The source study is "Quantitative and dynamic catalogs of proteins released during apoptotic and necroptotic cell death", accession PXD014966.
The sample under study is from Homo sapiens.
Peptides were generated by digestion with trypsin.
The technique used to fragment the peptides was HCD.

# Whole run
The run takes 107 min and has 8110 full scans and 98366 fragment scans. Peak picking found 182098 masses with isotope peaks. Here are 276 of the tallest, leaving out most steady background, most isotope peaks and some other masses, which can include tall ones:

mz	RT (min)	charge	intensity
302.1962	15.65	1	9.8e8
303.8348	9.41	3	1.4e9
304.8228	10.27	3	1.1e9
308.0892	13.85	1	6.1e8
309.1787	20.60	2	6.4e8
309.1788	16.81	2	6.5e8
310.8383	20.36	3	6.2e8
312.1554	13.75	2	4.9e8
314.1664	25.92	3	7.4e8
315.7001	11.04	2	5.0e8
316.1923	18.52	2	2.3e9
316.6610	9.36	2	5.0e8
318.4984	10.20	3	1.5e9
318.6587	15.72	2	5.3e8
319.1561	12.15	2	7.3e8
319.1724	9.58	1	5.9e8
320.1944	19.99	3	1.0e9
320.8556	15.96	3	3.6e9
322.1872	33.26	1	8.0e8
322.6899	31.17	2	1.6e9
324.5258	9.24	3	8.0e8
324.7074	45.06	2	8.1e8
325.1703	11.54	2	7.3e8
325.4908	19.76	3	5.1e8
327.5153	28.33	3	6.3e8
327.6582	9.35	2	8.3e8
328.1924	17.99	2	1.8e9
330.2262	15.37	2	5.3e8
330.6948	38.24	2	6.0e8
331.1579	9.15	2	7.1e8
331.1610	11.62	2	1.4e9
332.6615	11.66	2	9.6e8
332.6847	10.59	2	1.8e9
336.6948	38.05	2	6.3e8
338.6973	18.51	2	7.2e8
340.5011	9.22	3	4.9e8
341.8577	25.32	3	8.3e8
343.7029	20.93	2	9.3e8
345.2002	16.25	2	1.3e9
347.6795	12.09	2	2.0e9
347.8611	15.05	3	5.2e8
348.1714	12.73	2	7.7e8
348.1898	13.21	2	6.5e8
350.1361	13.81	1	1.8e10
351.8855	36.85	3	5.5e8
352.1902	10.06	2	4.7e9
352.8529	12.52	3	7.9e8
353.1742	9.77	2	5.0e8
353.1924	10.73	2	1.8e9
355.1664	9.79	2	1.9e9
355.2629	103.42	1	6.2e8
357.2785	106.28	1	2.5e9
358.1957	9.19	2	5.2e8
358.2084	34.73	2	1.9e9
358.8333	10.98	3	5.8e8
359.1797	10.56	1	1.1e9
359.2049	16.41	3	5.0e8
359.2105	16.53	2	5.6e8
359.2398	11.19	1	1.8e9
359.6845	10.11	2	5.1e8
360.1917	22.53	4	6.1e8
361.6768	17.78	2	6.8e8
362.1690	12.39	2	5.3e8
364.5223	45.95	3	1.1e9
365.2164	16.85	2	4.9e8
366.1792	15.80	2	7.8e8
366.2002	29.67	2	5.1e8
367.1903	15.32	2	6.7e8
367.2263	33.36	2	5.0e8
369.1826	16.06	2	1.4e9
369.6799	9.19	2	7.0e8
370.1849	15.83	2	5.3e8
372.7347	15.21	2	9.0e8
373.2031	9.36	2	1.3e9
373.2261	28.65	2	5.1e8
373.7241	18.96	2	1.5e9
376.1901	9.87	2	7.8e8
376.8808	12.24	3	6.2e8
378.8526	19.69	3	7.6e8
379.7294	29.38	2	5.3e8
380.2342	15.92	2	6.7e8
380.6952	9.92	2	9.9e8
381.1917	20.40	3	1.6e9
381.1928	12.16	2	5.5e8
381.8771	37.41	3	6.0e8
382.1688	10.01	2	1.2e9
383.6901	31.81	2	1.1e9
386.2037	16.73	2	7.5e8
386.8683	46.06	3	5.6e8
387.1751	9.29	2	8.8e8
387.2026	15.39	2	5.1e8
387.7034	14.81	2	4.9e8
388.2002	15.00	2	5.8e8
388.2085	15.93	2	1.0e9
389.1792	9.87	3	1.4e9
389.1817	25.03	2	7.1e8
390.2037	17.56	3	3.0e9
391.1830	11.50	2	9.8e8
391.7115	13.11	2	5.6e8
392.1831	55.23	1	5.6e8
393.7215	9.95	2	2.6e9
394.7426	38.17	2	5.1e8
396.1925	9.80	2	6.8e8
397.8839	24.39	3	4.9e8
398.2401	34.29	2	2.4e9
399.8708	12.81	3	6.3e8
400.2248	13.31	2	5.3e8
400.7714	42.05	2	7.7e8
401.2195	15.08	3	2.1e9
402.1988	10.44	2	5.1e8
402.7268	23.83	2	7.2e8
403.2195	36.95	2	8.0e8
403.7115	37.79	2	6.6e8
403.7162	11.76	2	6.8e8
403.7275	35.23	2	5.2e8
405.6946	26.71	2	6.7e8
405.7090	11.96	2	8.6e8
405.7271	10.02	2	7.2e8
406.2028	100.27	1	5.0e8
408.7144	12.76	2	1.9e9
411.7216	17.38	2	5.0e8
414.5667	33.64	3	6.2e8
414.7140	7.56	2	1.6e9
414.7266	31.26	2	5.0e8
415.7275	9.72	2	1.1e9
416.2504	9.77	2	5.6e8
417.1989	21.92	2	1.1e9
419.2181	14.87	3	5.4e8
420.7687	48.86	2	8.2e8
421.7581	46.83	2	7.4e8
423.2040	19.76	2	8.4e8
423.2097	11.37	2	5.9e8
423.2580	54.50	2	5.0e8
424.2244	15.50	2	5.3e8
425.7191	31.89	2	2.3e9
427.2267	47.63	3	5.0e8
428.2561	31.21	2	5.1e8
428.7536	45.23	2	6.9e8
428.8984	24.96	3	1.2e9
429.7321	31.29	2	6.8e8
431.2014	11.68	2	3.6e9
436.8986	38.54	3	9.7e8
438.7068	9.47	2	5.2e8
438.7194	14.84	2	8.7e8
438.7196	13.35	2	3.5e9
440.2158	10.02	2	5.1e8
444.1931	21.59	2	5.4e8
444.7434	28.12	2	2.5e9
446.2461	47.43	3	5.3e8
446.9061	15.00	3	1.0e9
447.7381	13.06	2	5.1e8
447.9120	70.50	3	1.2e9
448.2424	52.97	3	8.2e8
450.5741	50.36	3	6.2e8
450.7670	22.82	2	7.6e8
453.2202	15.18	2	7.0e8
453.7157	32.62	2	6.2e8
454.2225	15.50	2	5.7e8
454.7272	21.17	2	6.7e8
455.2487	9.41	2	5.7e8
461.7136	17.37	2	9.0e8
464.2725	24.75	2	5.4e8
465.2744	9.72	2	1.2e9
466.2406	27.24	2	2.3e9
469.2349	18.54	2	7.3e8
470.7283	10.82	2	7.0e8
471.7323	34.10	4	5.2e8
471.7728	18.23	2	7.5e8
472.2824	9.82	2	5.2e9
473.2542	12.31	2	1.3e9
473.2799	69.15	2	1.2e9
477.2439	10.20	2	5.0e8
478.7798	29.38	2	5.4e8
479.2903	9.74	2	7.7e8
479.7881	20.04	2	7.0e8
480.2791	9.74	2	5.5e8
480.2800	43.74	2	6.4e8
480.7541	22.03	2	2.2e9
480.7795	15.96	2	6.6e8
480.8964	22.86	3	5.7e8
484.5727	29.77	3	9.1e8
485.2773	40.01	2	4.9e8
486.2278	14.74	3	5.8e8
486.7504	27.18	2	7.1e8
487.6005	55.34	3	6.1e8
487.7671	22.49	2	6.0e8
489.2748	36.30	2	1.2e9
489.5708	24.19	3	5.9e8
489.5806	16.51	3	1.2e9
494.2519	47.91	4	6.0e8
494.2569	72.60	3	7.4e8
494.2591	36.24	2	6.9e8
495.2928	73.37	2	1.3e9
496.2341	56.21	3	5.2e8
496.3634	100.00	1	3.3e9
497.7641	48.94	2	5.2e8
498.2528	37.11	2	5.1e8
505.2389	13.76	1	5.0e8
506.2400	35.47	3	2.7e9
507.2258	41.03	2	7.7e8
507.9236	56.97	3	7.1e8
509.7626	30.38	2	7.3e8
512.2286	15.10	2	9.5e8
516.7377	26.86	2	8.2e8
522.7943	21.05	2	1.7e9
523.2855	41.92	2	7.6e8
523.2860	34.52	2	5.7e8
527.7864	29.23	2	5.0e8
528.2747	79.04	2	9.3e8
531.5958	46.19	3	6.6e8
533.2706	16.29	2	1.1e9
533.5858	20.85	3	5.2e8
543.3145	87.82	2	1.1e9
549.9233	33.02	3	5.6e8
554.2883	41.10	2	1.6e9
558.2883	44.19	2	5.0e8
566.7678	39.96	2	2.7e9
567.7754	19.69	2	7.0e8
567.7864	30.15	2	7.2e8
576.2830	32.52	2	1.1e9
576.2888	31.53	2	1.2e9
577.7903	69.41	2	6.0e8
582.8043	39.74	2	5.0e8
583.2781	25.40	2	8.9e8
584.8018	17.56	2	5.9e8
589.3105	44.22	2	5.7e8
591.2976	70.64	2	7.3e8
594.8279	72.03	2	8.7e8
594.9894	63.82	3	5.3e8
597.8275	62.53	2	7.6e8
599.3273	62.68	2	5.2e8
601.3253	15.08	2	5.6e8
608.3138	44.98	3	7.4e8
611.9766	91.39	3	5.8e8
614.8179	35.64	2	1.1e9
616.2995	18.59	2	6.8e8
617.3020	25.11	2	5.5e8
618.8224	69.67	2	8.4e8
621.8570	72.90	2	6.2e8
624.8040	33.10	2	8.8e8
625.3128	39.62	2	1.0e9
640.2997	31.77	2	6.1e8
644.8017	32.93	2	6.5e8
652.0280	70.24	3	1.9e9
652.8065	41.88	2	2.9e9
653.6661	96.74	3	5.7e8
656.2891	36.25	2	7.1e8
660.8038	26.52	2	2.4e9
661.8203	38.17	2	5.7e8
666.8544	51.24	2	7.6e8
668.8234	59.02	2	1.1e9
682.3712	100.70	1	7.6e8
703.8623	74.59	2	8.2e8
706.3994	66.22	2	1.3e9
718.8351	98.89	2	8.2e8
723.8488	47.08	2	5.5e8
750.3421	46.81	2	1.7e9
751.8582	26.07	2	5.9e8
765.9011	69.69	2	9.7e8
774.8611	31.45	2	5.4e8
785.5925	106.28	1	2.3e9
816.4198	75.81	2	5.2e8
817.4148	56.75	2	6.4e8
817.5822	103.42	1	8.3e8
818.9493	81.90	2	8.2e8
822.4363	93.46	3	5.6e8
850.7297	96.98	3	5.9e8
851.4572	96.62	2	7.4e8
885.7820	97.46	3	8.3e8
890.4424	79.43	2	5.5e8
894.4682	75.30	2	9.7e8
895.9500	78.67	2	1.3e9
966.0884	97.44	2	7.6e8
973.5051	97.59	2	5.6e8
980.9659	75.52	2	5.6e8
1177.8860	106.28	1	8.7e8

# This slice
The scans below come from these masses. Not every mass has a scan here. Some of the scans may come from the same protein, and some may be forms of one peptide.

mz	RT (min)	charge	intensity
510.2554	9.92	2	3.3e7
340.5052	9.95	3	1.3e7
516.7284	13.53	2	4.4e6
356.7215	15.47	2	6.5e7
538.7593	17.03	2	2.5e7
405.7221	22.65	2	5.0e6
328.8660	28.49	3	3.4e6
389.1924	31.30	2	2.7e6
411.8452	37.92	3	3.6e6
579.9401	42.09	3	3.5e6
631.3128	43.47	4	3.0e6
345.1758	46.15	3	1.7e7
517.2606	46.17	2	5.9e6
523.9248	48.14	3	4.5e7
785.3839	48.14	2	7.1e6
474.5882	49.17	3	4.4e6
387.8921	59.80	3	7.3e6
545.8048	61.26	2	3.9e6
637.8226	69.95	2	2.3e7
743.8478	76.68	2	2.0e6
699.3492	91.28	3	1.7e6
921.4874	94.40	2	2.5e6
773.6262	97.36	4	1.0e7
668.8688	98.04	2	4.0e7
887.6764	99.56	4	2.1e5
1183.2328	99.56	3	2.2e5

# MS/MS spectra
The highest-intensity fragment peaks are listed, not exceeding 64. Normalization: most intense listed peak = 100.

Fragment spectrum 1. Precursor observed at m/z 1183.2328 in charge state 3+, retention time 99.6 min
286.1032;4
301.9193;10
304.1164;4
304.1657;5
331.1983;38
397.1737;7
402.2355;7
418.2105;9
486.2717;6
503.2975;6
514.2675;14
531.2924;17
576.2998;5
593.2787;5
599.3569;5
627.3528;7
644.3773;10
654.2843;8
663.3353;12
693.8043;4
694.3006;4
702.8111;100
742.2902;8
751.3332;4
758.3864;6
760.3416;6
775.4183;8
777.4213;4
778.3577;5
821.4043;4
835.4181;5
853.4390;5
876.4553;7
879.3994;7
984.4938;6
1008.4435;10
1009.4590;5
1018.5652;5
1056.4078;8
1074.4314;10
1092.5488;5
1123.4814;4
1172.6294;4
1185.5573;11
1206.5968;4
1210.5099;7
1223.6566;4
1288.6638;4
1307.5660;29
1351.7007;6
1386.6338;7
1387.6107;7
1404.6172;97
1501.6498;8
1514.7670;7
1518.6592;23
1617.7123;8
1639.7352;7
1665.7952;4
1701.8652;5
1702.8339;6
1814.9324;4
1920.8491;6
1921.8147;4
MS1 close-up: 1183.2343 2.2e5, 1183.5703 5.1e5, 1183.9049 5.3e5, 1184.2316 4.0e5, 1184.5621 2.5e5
Peak labels: 702.81 [y14 2+], 1404.62 [y14], 331.20 [y3], 1307.57 [y13], 1518.66 [y15], 531.29 [b5], 514.27 [b5-NH3], 663.34 [y7], 644.38 [b6], 1008.44 [y10], 418.21 [b4], 775.42 [b7], 654.28 [y13 2+], 1617.71 [y16], 1501.65 [y15-NH3], 402.24 [y4], 876.46 [b8], 627.35 [b6-NH3], 1210.51 [y12], 879.40 [y9], 397.17 [int. PPSD], 1514.77 [b13], 758.39 [b7-NH3], 760.34 [y8-H2O], 1351.70 [b12], 1920.85 [y19], 503.30 [a5], 1092.55 [b10-H2O], 778.36 [y8], 304.17 [b3], 576.30 [y6], 286.10 [int. SSE-H2O], 304.12 [int. SSE], 1123.48 [y11], 694.30 [y14-NH3 2+], 1223.66 [b11], 693.80 [y14-H2O 2+]
Candidate: GFVNILMTSFLQYISSEVNPPSDETDSSSAPSK
Reliability: very strong

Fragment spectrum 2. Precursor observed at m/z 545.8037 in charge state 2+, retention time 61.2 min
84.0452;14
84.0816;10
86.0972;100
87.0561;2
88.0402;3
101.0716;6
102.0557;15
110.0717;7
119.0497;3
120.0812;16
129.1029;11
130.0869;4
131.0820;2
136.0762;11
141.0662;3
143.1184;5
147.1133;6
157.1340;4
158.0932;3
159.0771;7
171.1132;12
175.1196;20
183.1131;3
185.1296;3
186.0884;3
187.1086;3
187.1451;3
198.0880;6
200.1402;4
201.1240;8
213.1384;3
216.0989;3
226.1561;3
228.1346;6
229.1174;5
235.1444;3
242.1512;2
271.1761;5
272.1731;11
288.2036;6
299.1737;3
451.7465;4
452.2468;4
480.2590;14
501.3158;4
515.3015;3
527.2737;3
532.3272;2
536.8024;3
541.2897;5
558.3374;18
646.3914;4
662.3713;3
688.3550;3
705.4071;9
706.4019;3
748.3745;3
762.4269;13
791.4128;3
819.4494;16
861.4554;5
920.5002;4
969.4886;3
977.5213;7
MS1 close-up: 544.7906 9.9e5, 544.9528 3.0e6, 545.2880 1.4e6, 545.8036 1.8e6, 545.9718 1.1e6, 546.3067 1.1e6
Peak labels: 86.10 [imm L/I], 175.12 [y1], 558.34 [y5], 120.08 [imm F], 819.45 [y8], 480.26 [y10-H2O 2+], 762.43 [y7], 171.11 [b2], 705.41 [y6], 977.52 [y10], 159.08 [int. GT], 198.09 [int. GTG-H2O], 288.20 [y2], 143.12 [a2], 271.18 [y2-NH3], 920.50 [y9], 452.25 [y9-H2O 2+ M+1], 501.32 [y4], 451.75 [y9-H2O 2+], 141.07 [int. GT-H2O], 536.80 [p-H2O 2+], 158.09 [y1-NH3], 216.10 [int. GTG], 87.06 [imm N], 131.08 [int. GT-CO]
Candidate: LGTGGFGNVIR
Reliability: very strong

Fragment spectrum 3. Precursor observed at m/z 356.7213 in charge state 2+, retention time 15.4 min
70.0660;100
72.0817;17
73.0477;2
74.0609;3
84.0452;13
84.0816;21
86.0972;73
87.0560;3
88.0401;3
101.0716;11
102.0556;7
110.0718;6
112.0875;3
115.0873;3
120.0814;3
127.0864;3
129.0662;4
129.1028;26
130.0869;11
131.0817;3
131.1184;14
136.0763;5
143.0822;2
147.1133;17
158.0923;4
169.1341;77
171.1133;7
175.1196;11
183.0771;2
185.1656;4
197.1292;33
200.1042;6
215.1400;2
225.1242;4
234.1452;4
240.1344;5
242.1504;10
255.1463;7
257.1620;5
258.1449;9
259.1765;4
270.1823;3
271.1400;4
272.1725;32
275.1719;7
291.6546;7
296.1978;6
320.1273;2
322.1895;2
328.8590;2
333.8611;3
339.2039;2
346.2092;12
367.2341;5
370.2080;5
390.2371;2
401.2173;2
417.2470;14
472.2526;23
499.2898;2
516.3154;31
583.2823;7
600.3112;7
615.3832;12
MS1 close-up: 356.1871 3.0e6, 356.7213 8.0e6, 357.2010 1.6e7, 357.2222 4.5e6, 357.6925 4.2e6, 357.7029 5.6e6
Peak labels: 70.07 [imm P], 169.13 [a2], 197.13 [b2], 516.32 [y5], 129.10 [y1-H2O], 84.08 [imm K-NH3], 147.11 [y1], 72.08 [imm V], 417.25 [y4], 84.05 [imm Q-NH3], 615.38 [y6], 346.21 [y3], 130.09 [y1-NH3], 101.07 [imm Q], 242.15 [int. VAA], 258.14 [y2-NH3], 275.17 [y2], 171.11 [int. VA], 296.20 [b3], 200.10 [int. AQ], 257.16 [y2-H2O], 367.23 [b4], 370.21 [int. VAAQ], 271.14 [int. AAQ], 115.09 [int. AA-CO], 270.18 [int. VVA], 499.29 [y5-NH3], 143.08 [int. AA]
Candidate: PVVAAQK
Reliability: very strong

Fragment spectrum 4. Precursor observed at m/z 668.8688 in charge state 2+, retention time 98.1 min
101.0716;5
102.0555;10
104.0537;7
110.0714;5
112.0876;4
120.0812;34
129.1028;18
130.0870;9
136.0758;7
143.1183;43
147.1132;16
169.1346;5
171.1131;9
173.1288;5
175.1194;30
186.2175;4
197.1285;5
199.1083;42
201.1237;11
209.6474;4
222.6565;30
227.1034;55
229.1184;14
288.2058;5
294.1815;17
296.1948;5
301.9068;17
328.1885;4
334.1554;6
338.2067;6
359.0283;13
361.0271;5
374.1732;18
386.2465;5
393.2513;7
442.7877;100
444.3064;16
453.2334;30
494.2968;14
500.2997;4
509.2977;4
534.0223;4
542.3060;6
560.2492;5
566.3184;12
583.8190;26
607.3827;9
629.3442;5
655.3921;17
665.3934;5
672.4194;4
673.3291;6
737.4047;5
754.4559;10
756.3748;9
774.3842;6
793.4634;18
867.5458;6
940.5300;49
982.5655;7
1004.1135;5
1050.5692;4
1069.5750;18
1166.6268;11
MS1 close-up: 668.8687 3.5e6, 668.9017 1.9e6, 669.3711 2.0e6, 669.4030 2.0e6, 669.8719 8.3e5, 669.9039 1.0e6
Peak labels: 940.53 [y7], 143.12 [a2], 120.08 [imm F], 583.82 [y9 2+], 1069.58 [y8], 129.10 [y1-H2O], 374.17 [int. PEF], 793.46 [y6], 294.18 [y2], 147.11 [y1], 494.30 [y4], 1166.63 [y9], 102.06 [imm E], 171.11 [b2], 607.38 [y5], 130.09 [y1-NH3], 393.25 [y3], 774.38 [int. PEFWLT], 560.25 [int. PEFW]
Candidate: GIPEFWLTVFK
Reliability: very strong

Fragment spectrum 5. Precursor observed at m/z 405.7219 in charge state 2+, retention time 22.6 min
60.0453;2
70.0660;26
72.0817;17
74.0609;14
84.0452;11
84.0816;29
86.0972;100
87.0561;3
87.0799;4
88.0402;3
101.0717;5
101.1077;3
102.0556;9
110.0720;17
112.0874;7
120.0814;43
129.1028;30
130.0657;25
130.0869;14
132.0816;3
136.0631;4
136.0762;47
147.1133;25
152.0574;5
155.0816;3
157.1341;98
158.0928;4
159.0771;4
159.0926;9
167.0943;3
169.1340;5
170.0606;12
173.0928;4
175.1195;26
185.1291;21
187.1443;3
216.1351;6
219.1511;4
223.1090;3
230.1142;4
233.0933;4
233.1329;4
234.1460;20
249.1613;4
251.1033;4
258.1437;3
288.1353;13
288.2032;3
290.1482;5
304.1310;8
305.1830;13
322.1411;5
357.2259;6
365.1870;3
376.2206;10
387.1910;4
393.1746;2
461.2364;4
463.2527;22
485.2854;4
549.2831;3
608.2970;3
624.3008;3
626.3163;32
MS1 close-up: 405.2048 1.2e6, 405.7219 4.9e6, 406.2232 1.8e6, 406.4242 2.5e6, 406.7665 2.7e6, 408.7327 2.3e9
Peak labels: 86.10 [imm L/I], 157.13 [a2], 136.08 [imm Y], 626.32 [y6], 129.10 [y1-H2O], 84.08 [imm K-NH3], 147.11 [y1], 463.25 [y5], 185.13 [b2], 234.15 [y2], 130.09 [y1-NH3], 305.18 [y3], 376.22 [y4], 304.13 [int. YSA-H2O], 216.14 [y2-H2O], 322.14 [int. YSA], 159.08 [int. SA], 230.11 [int. SAA], 251.10 [int. YS], 233.09 [int. YS-H2O], 223.11 [int. YS-CO], 101.11 [imm K], 60.05 [imm S]
Candidate: ALYSAASK
Reliability: very strong

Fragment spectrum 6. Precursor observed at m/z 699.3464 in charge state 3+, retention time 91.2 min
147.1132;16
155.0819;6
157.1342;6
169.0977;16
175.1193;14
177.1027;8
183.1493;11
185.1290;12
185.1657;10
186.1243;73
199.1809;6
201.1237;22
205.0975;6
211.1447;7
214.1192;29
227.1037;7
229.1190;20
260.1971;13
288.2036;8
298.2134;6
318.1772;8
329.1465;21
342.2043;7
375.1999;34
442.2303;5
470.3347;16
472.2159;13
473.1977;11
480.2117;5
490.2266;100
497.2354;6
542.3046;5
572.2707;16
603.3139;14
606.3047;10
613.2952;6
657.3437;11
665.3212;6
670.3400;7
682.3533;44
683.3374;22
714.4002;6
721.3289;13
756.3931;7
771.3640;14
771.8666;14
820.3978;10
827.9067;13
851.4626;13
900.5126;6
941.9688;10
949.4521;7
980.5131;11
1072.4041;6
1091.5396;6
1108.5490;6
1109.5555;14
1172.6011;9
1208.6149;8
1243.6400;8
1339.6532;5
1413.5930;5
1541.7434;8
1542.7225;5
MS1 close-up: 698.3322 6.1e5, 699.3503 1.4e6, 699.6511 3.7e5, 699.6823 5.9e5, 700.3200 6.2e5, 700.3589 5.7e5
Peak labels: 186.12 [a2], 214.12 [b2], 329.15 [b3], 470.33 [y4], 147.11 [y1], 1109.56 [y9], 771.87 [y13 2+ M+1], 771.36 [y13 2+], 827.91 [y14 2+], 260.20 [y2], 851.46 [y7], 980.51 [y8], 941.97 [y16 2+], 1208.61 [y10], 670.34 [y11 2+], 342.20 [int. DLL], 714.40 [y6], 1091.54 [y9-H2O], 442.23 [b4], 1339.65 [y11]
Candidate: NVDLLSDMVQ[Deamidated]EHDEPILK
Reliability: very strong

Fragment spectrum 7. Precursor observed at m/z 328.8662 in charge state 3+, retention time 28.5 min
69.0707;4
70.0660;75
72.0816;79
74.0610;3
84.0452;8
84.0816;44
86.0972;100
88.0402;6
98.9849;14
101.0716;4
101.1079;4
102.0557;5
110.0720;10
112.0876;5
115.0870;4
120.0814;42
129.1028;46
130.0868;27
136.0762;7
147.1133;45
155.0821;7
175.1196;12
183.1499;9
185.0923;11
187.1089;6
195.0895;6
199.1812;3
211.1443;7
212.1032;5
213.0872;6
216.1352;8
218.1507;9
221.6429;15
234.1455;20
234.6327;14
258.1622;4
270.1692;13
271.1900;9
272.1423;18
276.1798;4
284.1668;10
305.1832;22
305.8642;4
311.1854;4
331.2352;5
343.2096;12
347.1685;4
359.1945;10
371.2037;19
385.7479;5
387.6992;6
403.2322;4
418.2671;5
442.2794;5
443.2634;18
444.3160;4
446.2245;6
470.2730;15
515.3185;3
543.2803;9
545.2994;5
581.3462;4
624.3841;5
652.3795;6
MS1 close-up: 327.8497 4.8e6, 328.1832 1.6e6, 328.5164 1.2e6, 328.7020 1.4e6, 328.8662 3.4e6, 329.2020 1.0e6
Peak labels: 86.10 [imm L/I], 72.08 [imm V], 70.07 [imm P], 129.10 [y1-H2O], 147.11 [y1], 84.08 [imm K-NH3], 130.09 [y1-NH3], 305.18 [y3], 234.15 [y2], 371.20 [b3], 443.26 [y8 2+], 470.27 [b4], 343.21 [a3], 284.17 [b5 2+], 183.15 [int. PL-CO], 216.14 [y2-H2O], 211.14 [int. PL], 88.04 [imm D], 187.11 [a2], 418.27 [y4], 112.09 [imm R-NH3], 385.75 [y7 2+], 442.28 [a4], 258.16 [y5 2+], 101.11 [imm K], 515.32 [y5], 74.06 [y1 2+]
Candidate: VDRVPLASK
Reliability: very strong

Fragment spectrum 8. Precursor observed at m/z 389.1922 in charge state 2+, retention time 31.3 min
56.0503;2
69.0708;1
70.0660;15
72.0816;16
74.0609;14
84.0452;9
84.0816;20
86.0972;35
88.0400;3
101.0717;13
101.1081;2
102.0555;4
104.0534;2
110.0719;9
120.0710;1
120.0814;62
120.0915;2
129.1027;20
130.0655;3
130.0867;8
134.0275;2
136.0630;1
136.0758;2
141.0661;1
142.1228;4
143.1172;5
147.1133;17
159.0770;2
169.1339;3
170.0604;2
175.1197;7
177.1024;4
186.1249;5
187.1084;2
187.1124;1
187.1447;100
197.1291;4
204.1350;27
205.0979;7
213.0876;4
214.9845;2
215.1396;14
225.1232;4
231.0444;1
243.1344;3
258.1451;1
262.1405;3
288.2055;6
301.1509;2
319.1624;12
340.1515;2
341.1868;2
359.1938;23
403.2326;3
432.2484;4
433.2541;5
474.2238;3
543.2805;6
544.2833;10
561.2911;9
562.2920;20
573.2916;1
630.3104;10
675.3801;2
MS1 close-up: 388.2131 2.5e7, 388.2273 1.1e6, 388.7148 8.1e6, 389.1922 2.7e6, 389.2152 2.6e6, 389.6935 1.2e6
Peak labels: 120.08 [imm F], 359.19 [y3], 84.08 [imm K-NH3], 129.10 [y1-H2O], 147.11 [y1], 72.08 [imm V], 70.07 [imm P], 630.31 [y6], 130.09 [y1-NH3], 205.10 [b2], 177.10 [a2], 262.14 [y2], 88.04 [imm D], 474.22 [y4], 341.19 [y3-H2O], 101.11 [imm K], 573.29 [y5]
Candidate: FGVDPDK
Reliability: very strong

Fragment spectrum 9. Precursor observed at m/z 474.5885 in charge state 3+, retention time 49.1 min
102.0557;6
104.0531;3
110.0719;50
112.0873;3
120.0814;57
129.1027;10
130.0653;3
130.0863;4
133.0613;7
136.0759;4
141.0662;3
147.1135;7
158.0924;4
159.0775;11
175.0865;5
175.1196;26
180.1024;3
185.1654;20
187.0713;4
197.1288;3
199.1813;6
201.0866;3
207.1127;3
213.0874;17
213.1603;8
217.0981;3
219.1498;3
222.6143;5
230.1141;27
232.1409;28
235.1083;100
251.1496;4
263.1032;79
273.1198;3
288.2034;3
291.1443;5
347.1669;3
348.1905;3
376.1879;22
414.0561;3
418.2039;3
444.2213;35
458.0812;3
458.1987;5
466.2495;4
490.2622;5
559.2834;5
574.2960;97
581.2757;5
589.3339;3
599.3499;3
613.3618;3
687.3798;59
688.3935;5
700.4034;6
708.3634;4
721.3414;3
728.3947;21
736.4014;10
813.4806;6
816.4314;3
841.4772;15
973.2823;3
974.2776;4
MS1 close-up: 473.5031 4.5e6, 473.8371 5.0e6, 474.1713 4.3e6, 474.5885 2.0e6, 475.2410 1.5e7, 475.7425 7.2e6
Peak labels: 110.07 [imm H], 444.22 [y4], 232.14 [y2], 175.12 [y1], 728.39 [b6], 841.48 [b7], 813.48 [a7], 700.40 [a6], 102.06 [imm E], 291.14 [y5 2+], 222.61 [y4 2+], 581.28 [y5], 158.09 [y1-NH3], 347.17 [y3], 599.35 [b5], 112.09 [imm R-NH3]
Candidate: DRLTIELHPDGR
Reliability: very strong

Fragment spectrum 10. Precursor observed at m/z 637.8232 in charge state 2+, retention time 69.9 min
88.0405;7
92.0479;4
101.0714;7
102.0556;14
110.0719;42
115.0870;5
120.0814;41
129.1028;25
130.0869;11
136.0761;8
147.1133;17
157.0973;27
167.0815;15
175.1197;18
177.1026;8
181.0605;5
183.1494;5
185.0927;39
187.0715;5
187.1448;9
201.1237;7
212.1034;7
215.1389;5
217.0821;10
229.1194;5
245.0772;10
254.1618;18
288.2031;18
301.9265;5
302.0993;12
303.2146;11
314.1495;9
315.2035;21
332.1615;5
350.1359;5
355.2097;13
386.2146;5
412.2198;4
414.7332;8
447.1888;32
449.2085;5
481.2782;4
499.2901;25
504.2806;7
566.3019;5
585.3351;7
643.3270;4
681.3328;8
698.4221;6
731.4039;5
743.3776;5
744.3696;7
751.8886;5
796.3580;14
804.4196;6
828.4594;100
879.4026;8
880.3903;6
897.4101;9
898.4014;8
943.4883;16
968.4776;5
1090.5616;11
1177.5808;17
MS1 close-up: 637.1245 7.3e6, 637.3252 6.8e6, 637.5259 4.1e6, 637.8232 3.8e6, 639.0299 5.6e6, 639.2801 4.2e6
Peak labels: none made
Candidate: none found
Seems to contain ions of: RPTPNDDTLDEGVGLVHSNIATEHIPSPAK, charge 5, m/z 636.92; its peaks: 147.11 [y1], 254.16 [b2], 315.20 [y3], 355.21 [b3], 499.29 [y5], 566.30 [b5], 681.33 [b6], 796.36 [b7], 897.41 [b8]

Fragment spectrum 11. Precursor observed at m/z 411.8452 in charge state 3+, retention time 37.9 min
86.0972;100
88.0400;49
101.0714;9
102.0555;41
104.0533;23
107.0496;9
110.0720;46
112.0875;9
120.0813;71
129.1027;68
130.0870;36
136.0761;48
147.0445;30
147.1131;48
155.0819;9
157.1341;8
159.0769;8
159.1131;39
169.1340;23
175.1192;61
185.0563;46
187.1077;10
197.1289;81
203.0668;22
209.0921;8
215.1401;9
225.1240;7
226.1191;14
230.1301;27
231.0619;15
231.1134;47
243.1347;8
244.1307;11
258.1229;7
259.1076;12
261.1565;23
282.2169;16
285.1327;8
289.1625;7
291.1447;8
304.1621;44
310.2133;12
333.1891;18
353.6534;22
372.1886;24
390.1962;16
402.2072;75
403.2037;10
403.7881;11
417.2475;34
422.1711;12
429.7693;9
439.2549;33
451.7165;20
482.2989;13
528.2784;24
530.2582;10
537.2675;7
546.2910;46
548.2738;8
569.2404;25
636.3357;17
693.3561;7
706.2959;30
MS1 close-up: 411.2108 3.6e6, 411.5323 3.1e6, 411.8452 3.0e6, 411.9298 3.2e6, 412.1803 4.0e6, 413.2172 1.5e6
Peak labels: 120.08 [imm F], 129.10 [y1-H2O], 88.04 [a1], 147.11 [y1], 110.07 [imm H], 130.09 [y1-NH3], 706.30 [y5], 569.24 [y4], 353.65 [y5 2+], 203.07 [a2], 451.72 [y7 2+], 231.06 [b2], 422.17 [y3], 244.13 [y2-H2O]
Candidate: DDTPVHFC[Carbamidomethyl]DK
Reliability: very strong

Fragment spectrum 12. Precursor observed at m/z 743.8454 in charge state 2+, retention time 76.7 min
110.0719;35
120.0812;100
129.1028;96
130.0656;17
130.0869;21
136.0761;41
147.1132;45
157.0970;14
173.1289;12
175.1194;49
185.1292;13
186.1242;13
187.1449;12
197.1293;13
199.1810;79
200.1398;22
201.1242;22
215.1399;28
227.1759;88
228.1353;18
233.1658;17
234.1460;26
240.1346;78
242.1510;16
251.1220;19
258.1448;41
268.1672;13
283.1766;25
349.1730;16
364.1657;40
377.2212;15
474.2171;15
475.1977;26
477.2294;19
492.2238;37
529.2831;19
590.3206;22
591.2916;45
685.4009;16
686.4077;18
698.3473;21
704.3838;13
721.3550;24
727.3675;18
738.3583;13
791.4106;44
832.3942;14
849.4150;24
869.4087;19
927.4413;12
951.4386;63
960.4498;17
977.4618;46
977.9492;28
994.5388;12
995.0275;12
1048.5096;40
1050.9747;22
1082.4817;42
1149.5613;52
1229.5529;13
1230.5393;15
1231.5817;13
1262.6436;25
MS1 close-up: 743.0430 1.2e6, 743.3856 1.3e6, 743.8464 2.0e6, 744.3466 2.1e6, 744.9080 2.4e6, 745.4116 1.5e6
Peak labels: 120.08 [imm F], 129.10 [y1-H2O], 240.13 [b3-H2O], 951.44 [y8], 977.46 [b9-H2O], 147.11 [y1], 591.29 [y5], 791.41 [y7], 1082.48 [y9], 258.14 [b3], 364.17 [y3], 492.22 [y4], 475.20 [y4-NH3], 130.09 [y1-NH3], 474.22 [y4-H2O], 1229.55 [y10], 704.38 [y6]
Candidate: GSLFMC[Carbamidomethyl]SIVQGC[Carbamidomethyl]K
Reliability: very strong

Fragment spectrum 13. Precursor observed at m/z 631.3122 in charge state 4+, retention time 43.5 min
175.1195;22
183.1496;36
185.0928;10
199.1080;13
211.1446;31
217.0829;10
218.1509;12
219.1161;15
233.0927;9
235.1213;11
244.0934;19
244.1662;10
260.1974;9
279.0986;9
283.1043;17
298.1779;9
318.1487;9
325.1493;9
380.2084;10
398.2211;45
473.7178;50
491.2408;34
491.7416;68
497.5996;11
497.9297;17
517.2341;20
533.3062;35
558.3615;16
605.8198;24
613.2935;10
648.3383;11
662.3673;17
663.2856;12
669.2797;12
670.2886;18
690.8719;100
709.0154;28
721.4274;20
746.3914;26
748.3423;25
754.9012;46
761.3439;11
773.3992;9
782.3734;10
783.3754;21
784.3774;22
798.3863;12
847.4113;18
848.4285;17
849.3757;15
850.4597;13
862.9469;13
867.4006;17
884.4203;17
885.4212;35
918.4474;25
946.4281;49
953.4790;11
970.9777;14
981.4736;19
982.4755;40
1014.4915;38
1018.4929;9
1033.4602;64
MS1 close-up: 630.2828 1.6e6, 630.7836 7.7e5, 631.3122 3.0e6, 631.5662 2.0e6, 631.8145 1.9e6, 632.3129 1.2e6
Peak labels: 690.87 [y13 2+], 754.90 [y14 2+], 398.22 [b3], 1014.49 [y19 2+], 885.42 [b8], 533.31 [y5], 709.02 [y20 3+], 746.39 [y14-NH3 2+], 918.45 [y17-H2O 2+], 605.82 [y11 2+], 175.12 [y1], 783.38 [b22 3+], 867.40 [b8-H2O], 662.37 [y12 2+], 970.98 [y18 2+], 862.95 [y16 2+], 798.39 [b7], 953.48 [y9], 648.34 [y6], 380.21 [b3-H2O]
Candidate: LFHPSSESEQGLTRPHADTGSIR
Reliability: very strong

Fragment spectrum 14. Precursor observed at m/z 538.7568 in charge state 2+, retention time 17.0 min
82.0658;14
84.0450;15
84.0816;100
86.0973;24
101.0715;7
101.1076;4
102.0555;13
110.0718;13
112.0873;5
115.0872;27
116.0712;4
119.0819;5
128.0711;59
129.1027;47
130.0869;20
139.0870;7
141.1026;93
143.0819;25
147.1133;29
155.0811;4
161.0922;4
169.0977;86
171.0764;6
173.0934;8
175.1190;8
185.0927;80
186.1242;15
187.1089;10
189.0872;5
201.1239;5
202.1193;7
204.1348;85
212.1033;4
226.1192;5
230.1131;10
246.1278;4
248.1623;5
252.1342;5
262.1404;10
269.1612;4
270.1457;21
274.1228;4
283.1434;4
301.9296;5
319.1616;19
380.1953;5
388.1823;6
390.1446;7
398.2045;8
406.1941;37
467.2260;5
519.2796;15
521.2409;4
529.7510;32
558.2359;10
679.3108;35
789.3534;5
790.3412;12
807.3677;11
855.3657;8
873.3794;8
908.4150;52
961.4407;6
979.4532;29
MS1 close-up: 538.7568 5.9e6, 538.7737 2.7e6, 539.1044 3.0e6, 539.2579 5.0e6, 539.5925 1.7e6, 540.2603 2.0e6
Peak labels: 84.08 [imm K-NH3], 141.10 [a2], 169.10 [b2], 204.13 [y2], 908.42 [y8], 129.10 [y1-H2O], 406.19 [y4], 679.31 [y6], 529.75 [p-H2O 2+], 979.45 [y9], 147.11 [y1], 86.10 [imm L/I], 270.15 [b3], 130.09 [y1-NH3], 319.16 [y3], 84.05 [imm Q-NH3], 186.12 [y2-H2O], 519.28 [y5], 790.34 [y7-NH3], 807.37 [y7], 230.11 [int. TQ], 558.24 [b5], 187.11 [y2-NH3], 873.38 [b8], 173.09 [int. AT], 398.20 [b4], 855.37 [b8-H2O], 101.07 [imm Q], 390.14 [int. TQC[Carbamidomethyl]], 202.12 [int. TQ-CO], 961.44 [y9-H2O], 388.18 [y4-H2O], 789.35 [y7-H2O], 252.13 [b3-H2O], 380.20 [b4-H2O], 201.12 [int. IS], 101.11 [imm K], 155.08 [int. AT-H2O], 274.12 [int. C[Carbamidomethyl]I], 246.13 [int. C[Carbamidomethyl]I-CO], 212.10 [int. TQ-H2O]
Candidate: PATQC[Carbamidomethyl]ISDGK
Reliability: very strong

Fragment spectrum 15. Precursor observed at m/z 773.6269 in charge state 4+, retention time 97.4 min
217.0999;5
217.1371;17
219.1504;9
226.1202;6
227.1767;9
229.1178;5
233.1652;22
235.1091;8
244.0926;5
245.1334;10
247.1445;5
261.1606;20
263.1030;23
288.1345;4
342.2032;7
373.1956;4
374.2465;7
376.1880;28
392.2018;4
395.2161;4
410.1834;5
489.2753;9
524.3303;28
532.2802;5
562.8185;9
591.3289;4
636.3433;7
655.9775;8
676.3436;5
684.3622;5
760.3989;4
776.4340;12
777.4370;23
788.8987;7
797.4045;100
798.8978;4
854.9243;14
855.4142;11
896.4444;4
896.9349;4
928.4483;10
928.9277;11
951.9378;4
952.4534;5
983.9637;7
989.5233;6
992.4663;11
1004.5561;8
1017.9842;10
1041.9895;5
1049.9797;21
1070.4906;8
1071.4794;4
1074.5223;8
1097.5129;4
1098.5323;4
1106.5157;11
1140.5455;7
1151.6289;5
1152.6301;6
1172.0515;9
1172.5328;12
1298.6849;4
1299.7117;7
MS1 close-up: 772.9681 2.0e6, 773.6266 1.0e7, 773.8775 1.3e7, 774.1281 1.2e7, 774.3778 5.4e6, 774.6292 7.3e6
Peak labels: 797.40 [y13 2+], 376.19 [b3], 524.33 [y4], 263.10 [b2], 233.17 [int. LF-CO], 1049.98 [y17 2+], 261.16 [int. LF], 217.14 [int. IM-CO], 854.92 [y14 2+], 1106.52 [y18 2+], 992.47 [y16 2+], 245.13 [int. IM], 1017.98 [y17-CH4SO 2+], 928.45 [y15 2+], 1172.05 [y19 2+], 489.28 [b4], 227.18 [int. LL], 562.82 [y9 2+], 1074.52 [y18-CH4SO 2+], 235.11 [a2], 983.96 [y16-NH3 2+], 374.25 [int. LLF], 636.34 [b5], 342.20 [int. DLL], 788.90 [y13-NH3 2+], 244.09 [int. DQ], 684.36 [y11 2+], 229.12 [int. DL], 1097.51 [y18-H2O 2+], 392.20 [int. FIM], 896.44 [y15-CH4SO 2+]
Candidate: FDLLFIMLDQM[Oxidation]DPEQDREISDHVLR
Reliability: very strong

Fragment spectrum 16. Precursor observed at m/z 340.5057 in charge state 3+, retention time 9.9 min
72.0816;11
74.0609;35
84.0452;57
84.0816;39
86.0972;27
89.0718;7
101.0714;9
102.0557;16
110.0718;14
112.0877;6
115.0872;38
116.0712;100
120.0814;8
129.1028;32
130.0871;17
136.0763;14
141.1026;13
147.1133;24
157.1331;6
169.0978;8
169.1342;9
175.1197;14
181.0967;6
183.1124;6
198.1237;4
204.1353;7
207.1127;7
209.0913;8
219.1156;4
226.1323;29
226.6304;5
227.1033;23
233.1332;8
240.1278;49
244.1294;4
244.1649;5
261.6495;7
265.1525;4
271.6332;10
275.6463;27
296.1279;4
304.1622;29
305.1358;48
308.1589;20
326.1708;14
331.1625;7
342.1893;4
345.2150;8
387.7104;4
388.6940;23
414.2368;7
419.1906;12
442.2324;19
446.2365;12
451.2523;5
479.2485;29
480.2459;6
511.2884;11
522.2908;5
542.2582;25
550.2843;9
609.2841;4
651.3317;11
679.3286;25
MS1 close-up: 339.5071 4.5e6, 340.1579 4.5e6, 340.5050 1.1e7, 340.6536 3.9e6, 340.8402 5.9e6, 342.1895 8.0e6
Peak labels: 116.07 [y1], 84.05 [imm E-H2O], 240.13 [b4 2+], 479.25 [b4], 275.65 [b5 2+], 679.33 [b6], 227.10 [y2-NH3], 388.69 [b7 2+], 102.06 [imm E], 110.07 [imm H], 651.33 [a6], 550.28 [b5], 101.07 [imm Q], 331.16 [b6-H2O 2+], 112.09 [imm R-NH3], 451.25 [a4], 522.29 [a5], 244.13 [y2], 342.19 [b3]
Candidate: RQGHAEPQP
Reliability: very strong

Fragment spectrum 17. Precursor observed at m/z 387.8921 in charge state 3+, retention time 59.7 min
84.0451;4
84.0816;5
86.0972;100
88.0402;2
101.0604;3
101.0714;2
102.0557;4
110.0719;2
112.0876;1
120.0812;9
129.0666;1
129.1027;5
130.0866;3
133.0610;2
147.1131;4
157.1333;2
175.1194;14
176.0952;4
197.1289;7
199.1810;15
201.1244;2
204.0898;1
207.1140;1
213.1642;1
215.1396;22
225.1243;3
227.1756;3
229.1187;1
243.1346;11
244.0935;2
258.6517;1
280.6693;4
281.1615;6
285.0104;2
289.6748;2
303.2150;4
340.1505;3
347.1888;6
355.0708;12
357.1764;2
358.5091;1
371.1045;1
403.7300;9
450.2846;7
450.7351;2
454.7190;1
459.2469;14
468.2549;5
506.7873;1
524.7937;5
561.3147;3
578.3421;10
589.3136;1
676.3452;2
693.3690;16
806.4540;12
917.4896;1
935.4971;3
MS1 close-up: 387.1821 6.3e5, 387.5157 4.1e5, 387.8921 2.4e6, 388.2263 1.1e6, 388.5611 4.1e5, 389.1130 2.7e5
Peak labels: 86.10 [imm L/I], 215.14 [int. IE-CO], 693.37 [y6], 199.18 [a2], 459.25 [y8-H2O 2+], 806.45 [y7], 243.13 [int. IE], 403.73 [y7 2+], 347.19 [y6 2+], 468.25 [y8 2+], 129.10 [y1-H2O], 84.08 [imm K-NH3], 524.79 [y9 2+], 147.11 [y1], 102.06 [imm E], 84.05 [imm E-H2O], 935.50 [y8], 225.12 [int. IE-H2O], 227.18 [b2], 130.09 [y1-NH3], 101.07 [imm Q], 676.35 [y6-NH3], 201.12 [int. SL], 917.49 [y8-H2O]
Candidate: IIEIQSMSLK
Reliability: strong

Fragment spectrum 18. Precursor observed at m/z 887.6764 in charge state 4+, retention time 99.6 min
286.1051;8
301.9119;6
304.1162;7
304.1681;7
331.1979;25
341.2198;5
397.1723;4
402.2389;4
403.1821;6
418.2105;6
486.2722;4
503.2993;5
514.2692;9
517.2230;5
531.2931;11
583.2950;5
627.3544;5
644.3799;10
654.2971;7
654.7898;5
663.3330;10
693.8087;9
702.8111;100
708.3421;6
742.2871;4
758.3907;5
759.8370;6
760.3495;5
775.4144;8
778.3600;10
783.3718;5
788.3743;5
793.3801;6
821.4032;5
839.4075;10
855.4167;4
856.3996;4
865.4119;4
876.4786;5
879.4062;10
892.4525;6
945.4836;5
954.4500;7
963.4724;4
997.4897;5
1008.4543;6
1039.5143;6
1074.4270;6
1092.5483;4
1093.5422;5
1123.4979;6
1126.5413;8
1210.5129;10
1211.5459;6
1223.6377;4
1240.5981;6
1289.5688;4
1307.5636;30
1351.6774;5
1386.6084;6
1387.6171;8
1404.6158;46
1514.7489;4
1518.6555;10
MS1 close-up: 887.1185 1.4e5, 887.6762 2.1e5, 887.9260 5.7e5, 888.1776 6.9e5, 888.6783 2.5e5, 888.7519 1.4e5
Same neutral mass as scan 1, in a different charge state and at about the same time. Recurring here: that scan's y8, y9, y10, y12, y13, y14, y14 2+ and y15.
Peak labels: 702.81 [y14 2+], 1404.62 [y14], 1307.56 [y13], 331.20 [y3], 531.29 [b5], 1518.66 [y15], 644.38 [b6], 879.41 [y9], 778.36 [y8], 1210.51 [y12], 663.33 [y7], 514.27 [b5-NH3], 693.81 [y14-H2O 2+], 775.41 [b7], 286.11 [int. SSE-H2O], 1387.62 [y14-H2O M+1], 304.17 [b3], 304.12 [int. SSE], 1386.61 [y14-H2O], 1008.45 [y10], 759.84 [y15 2+], 418.21 [b4], 403.18 [int. SSEV], 627.35 [b6-NH3], 341.22 [int. NIL], 503.30 [a5], 1093.54 [b10-NH3], 945.48 [b9-H2O], 876.48 [b8], 760.35 [y8-H2O], 758.39 [b7-NH3], 1223.64 [b11], 397.17 [int. PPSD], 402.24 [y4], 1092.55 [b10-H2O], 1289.57 [y13-H2O]
Candidate: GFVNILMTSFLQYISSEVNPPSDETDSSSAPSK
Reliability: very strong

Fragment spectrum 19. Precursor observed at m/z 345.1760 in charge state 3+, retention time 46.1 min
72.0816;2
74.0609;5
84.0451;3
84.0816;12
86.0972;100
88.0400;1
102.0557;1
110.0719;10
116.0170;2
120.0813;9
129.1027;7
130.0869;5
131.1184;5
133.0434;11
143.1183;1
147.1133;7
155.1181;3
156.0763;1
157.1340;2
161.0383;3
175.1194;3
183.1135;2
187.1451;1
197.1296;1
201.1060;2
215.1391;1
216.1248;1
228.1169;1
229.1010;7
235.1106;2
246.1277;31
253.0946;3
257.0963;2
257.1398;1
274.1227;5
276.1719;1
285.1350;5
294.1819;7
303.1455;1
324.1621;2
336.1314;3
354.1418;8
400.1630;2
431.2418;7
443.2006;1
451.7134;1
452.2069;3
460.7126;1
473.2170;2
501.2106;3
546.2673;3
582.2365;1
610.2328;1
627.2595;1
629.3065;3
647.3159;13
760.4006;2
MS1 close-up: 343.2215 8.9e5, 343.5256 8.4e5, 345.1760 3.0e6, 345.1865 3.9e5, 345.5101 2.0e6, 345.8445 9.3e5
Peak labels: 86.10 [imm L/I], 246.13 [a2], 647.32 [y5], 84.08 [imm K-NH3], 133.04 [imm C(cam)], 110.07 [imm H], 120.08 [imm F], 354.14 [int. TDH], 129.10 [y1-H2O], 431.24 [y3], 147.11 [y1], 294.18 [y2], 74.06 [y1 2+], 274.12 [b2], 130.09 [y1-NH3], 285.14 [int. HF], 546.27 [y4], 501.21 [int. TDHF], 629.31 [y5-H2O], 452.21 [y7-NH3 2+], 336.13 [int. TDH-H2O], 253.09 [int. DH], 760.40 [y6], 400.16 [int. DHF], 324.16 [y5 2+], 257.14 [int. HF-CO], 187.15 [int. LT-CO], 88.04 [imm D], 197.13 [int. LT-H2O], 451.71 [y7-H2O 2+], 216.12 [y3 2+], 276.17 [y2-H2O], 215.14 [int. LT]
Candidate: IC[Carbamidomethyl]LTDHFK
Reliability: very strong

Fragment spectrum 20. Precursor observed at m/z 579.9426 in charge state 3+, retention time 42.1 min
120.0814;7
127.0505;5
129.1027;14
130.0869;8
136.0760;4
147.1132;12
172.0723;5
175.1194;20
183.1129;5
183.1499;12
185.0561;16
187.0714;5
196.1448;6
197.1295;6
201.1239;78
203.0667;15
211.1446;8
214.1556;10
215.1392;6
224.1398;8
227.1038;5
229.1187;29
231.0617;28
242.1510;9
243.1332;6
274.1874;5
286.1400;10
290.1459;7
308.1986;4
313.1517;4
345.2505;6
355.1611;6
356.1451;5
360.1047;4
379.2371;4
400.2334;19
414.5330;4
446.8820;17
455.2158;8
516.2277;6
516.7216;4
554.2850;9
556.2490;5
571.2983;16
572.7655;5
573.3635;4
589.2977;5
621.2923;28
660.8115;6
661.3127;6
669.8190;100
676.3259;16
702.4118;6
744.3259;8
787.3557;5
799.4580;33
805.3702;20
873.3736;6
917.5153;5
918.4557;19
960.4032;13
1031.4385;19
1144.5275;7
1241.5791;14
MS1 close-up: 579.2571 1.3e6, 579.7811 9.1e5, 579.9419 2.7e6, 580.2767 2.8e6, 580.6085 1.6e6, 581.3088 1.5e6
Peak labels: 669.82 [y12 2+], 201.12 [a2], 229.12 [b2], 621.29 [y11 2+], 175.12 [y1], 1031.44 [y9], 1241.58 [y11], 960.40 [y8], 183.15 [int. PL-CO], 286.14 [b3], 744.33 [y6], 211.14 [int. PL], 1144.53 [y10], 290.15 [y2], 661.31 [y12-H2O 2+ M+1], 660.81 [y12-H2O 2+], 516.23 [y9 2+], 873.37 [y7], 556.25 [y4], 572.77 [y10 2+], 172.07 [int. GN], 379.24 [int. PPLA], 308.20 [int. PPL]
Candidate: DLGNPPLASESTHEDR
Reliability: very strong

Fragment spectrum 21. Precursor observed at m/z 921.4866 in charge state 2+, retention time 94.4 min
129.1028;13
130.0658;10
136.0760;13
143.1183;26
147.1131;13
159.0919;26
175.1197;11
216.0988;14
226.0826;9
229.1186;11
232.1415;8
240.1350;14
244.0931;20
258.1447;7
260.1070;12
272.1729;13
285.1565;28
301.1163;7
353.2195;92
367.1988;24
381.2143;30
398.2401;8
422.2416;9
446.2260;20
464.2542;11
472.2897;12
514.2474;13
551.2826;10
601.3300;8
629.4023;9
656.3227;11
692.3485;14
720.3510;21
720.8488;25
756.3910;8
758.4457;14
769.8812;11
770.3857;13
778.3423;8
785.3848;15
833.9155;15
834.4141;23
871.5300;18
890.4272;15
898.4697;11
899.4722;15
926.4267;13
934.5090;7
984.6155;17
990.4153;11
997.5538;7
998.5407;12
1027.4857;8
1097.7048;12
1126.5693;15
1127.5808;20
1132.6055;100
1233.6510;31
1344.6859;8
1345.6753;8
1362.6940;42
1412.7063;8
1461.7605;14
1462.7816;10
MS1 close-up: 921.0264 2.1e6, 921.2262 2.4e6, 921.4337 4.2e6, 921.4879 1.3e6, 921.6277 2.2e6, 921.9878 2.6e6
Peak labels: 1132.61 [y10], 353.22 [a4], 1362.69 [y12], 1233.65 [y11], 381.21 [b4], 367.20 [int. D[Dehydrated]GLV], 1461.76 [y13], 240.14 [a3], 272.17 [y2], 136.08 [imm Y], 472.29 [y4], 175.12 [y1], 1345.68 [y12-NH3], 601.33 [y5], 1344.69 [y12-H2O], 934.51 [y8]
Candidate: LD[Dehydrated]GLVETPTGYIESLPR
Reliability: weak

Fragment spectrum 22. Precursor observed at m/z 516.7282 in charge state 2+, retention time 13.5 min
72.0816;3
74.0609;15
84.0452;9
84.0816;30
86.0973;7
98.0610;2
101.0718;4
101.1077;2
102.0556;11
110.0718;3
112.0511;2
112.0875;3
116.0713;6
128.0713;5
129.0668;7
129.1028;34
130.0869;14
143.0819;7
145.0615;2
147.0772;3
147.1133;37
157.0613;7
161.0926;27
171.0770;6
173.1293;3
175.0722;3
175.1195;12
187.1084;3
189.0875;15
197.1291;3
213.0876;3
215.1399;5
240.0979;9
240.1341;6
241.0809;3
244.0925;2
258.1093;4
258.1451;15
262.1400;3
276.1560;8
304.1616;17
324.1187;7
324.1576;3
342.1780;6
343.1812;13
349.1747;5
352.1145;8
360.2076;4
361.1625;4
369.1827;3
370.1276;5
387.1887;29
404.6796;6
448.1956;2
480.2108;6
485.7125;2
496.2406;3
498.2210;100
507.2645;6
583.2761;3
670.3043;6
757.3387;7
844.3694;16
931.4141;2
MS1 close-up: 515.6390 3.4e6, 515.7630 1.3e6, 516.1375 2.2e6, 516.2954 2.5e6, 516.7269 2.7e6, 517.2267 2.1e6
Peak labels: 147.11 [y1], 129.10 [y1-H2O], 84.08 [imm K-NH3], 161.09 [a2], 844.37 [y8], 189.09 [b2], 74.06 [a1], 130.09 [y1-NH3], 757.34 [y7], 171.08 [b2-H2O], 670.30 [y6], 349.17 [y3], 258.11 [b3-H2O], 583.28 [y5], 262.14 [y2], 496.24 [y4], 931.41 [y9], 101.11 [imm K]
Candidate: TSSSSSFSDK
Reliability: very strong

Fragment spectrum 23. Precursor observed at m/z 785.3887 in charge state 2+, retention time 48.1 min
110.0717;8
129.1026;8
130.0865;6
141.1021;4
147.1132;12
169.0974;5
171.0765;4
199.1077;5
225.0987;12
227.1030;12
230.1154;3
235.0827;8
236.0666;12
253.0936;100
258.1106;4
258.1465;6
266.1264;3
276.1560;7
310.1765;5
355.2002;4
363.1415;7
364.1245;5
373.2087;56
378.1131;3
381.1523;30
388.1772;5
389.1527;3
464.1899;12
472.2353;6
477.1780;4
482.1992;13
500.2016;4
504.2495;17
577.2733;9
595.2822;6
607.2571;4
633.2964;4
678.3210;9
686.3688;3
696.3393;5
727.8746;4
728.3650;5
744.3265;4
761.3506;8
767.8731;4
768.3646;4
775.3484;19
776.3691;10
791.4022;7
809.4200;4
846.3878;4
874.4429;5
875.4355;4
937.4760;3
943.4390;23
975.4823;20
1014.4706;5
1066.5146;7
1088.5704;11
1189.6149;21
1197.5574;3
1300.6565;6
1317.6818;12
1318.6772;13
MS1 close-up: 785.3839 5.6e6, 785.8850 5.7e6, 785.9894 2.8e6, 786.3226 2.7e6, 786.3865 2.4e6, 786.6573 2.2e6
Peak labels: 253.09 [b2], 373.21 [y3], 381.15 [b3], 1189.61 [y10], 975.48 [y8], 504.25 [y4], 482.20 [b4], 1318.68 [y11 M+1], 225.10 [a2], 464.19 [b4-H2O], 147.11 [y1], 227.10 [int. PE], 1317.68 [y11], 1088.57 [y9], 577.27 [b5-H2O], 678.32 [b6-H2O], 761.35 [y6], 235.08 [b2-H2O], 110.07 [imm H], 129.10 [y1-H2O], 276.16 [y2], 791.40 [b7-H2O], 1066.51 [b9], 363.14 [b3-H2O], 1300.66 [y11-NH3], 595.28 [b5], 258.15 [y2-H2O], 130.09 [y1-NH3], 364.12 [b3-NH3], 874.44 [y7], 696.34 [b6], 199.11 [int. PE-CO], 633.30 [y5], 258.11 [int. QE], 355.20 [y3-H2O], 744.33 [y6-NH3], 727.87 [y12 2+], 809.42 [b7], 266.13 [int. HQ], 230.12 [int. QT], 937.48 [b8], 1197.56 [b10], 389.15 [int. QEM]
Candidate: DHQTITIQEMPEK
Reliability: strong

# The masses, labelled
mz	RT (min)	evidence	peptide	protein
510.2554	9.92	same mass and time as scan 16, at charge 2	RQGHAEPQP	ACOT7
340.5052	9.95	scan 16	RQGHAEPQP	ACOT7
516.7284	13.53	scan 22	TSSSSSFSDK	MLLT1
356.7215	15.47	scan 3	PVVAAQK	ZC3H15
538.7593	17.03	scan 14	PATQC[Carbamidomethyl]ISDGK	IKBKB
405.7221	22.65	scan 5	ALYSAASK	ATP5PO
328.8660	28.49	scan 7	VDRVPLASK	TAF7
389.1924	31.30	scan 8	FGVDPDK	CCNT1
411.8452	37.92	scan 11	DDTPVHFC[Carbamidomethyl]DK	CBLL1
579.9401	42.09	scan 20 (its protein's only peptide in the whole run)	DLGNPPLASESTHEDR	HUS1 (rests on one peptide)
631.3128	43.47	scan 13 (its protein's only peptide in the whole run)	LFHPSSESEQGLTRPHADTGSIR	PLD1 (rests on one peptide)
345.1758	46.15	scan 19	IC[Carbamidomethyl]LTDHFK	UFC1
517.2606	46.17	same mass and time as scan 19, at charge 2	IC[Carbamidomethyl]LTDHFK	UFC1
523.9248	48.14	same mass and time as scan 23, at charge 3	DHQTITIQEMPEK	MCM3
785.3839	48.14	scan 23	DHQTITIQEMPEK	MCM3
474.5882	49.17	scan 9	DRLTIELHPDGR	TAF7
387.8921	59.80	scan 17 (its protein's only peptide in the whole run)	IIEIQSMSLK	HDAC9 (rests on one peptide)
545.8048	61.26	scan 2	LGTGGFGNVIR	IKBKB
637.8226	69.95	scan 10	unassigned	-
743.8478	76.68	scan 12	GSLFMC[Carbamidomethyl]SIVQGC[Carbamidomethyl]K	CBLL1
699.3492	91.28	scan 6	NVDLLSDMVQ[Deamidated]EHDEPILK	NAP1L1
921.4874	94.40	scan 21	LD[Dehydrated]GLVETPTGYIESLPR (uncertain)	NAP1L1, if the peptide is right
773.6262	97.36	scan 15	FDLLFIMLDQM[Oxidation]DPEQDREISDHVLR	MCM3
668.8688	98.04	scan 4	GIPEFWLTVFK	NAP1L1
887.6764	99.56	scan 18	GFVNILMTSFLQYISSEVNPPSDETDSSSAPSK	EIF4G2
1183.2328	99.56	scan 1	GFVNILMTSFLQYISSEVNPPSDETDSSSAPSK	EIF4G2

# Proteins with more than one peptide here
- Scans 2 and 14: 2 peptides of Inhibitor of nuclear factor kappa-B kinase subunit beta (IKBKB, O14920). These scans cover residues 21-31 and 366-375 of its 756 residues.
- Scans 4 and 6: 2 peptides of Nucleosome assembly protein 1-like 1 (NAP1L1, P55209). These scans cover residues 166-194 of its 391 residues. Scan 21 may belong here too.
- Scans 7 and 9: 2 peptides of Transcription initiation factor TFIID subunit 7 (TAF7, Q15545). These scans cover residues 41-52 and 58-66 of its 349 residues.
- Scans 11 and 12: 2 peptides of E3 ubiquitin-protein ligase Hakai (CBLL1, Q75N03). These scans cover residues 102-111 and 161-173 of its 491 residues.
- Scans 15 and 23: 2 peptides of DNA replication licensing factor MCM3 (MCM3, P25205). These scans cover residues 195-207 and 479-503 of its 808 residues.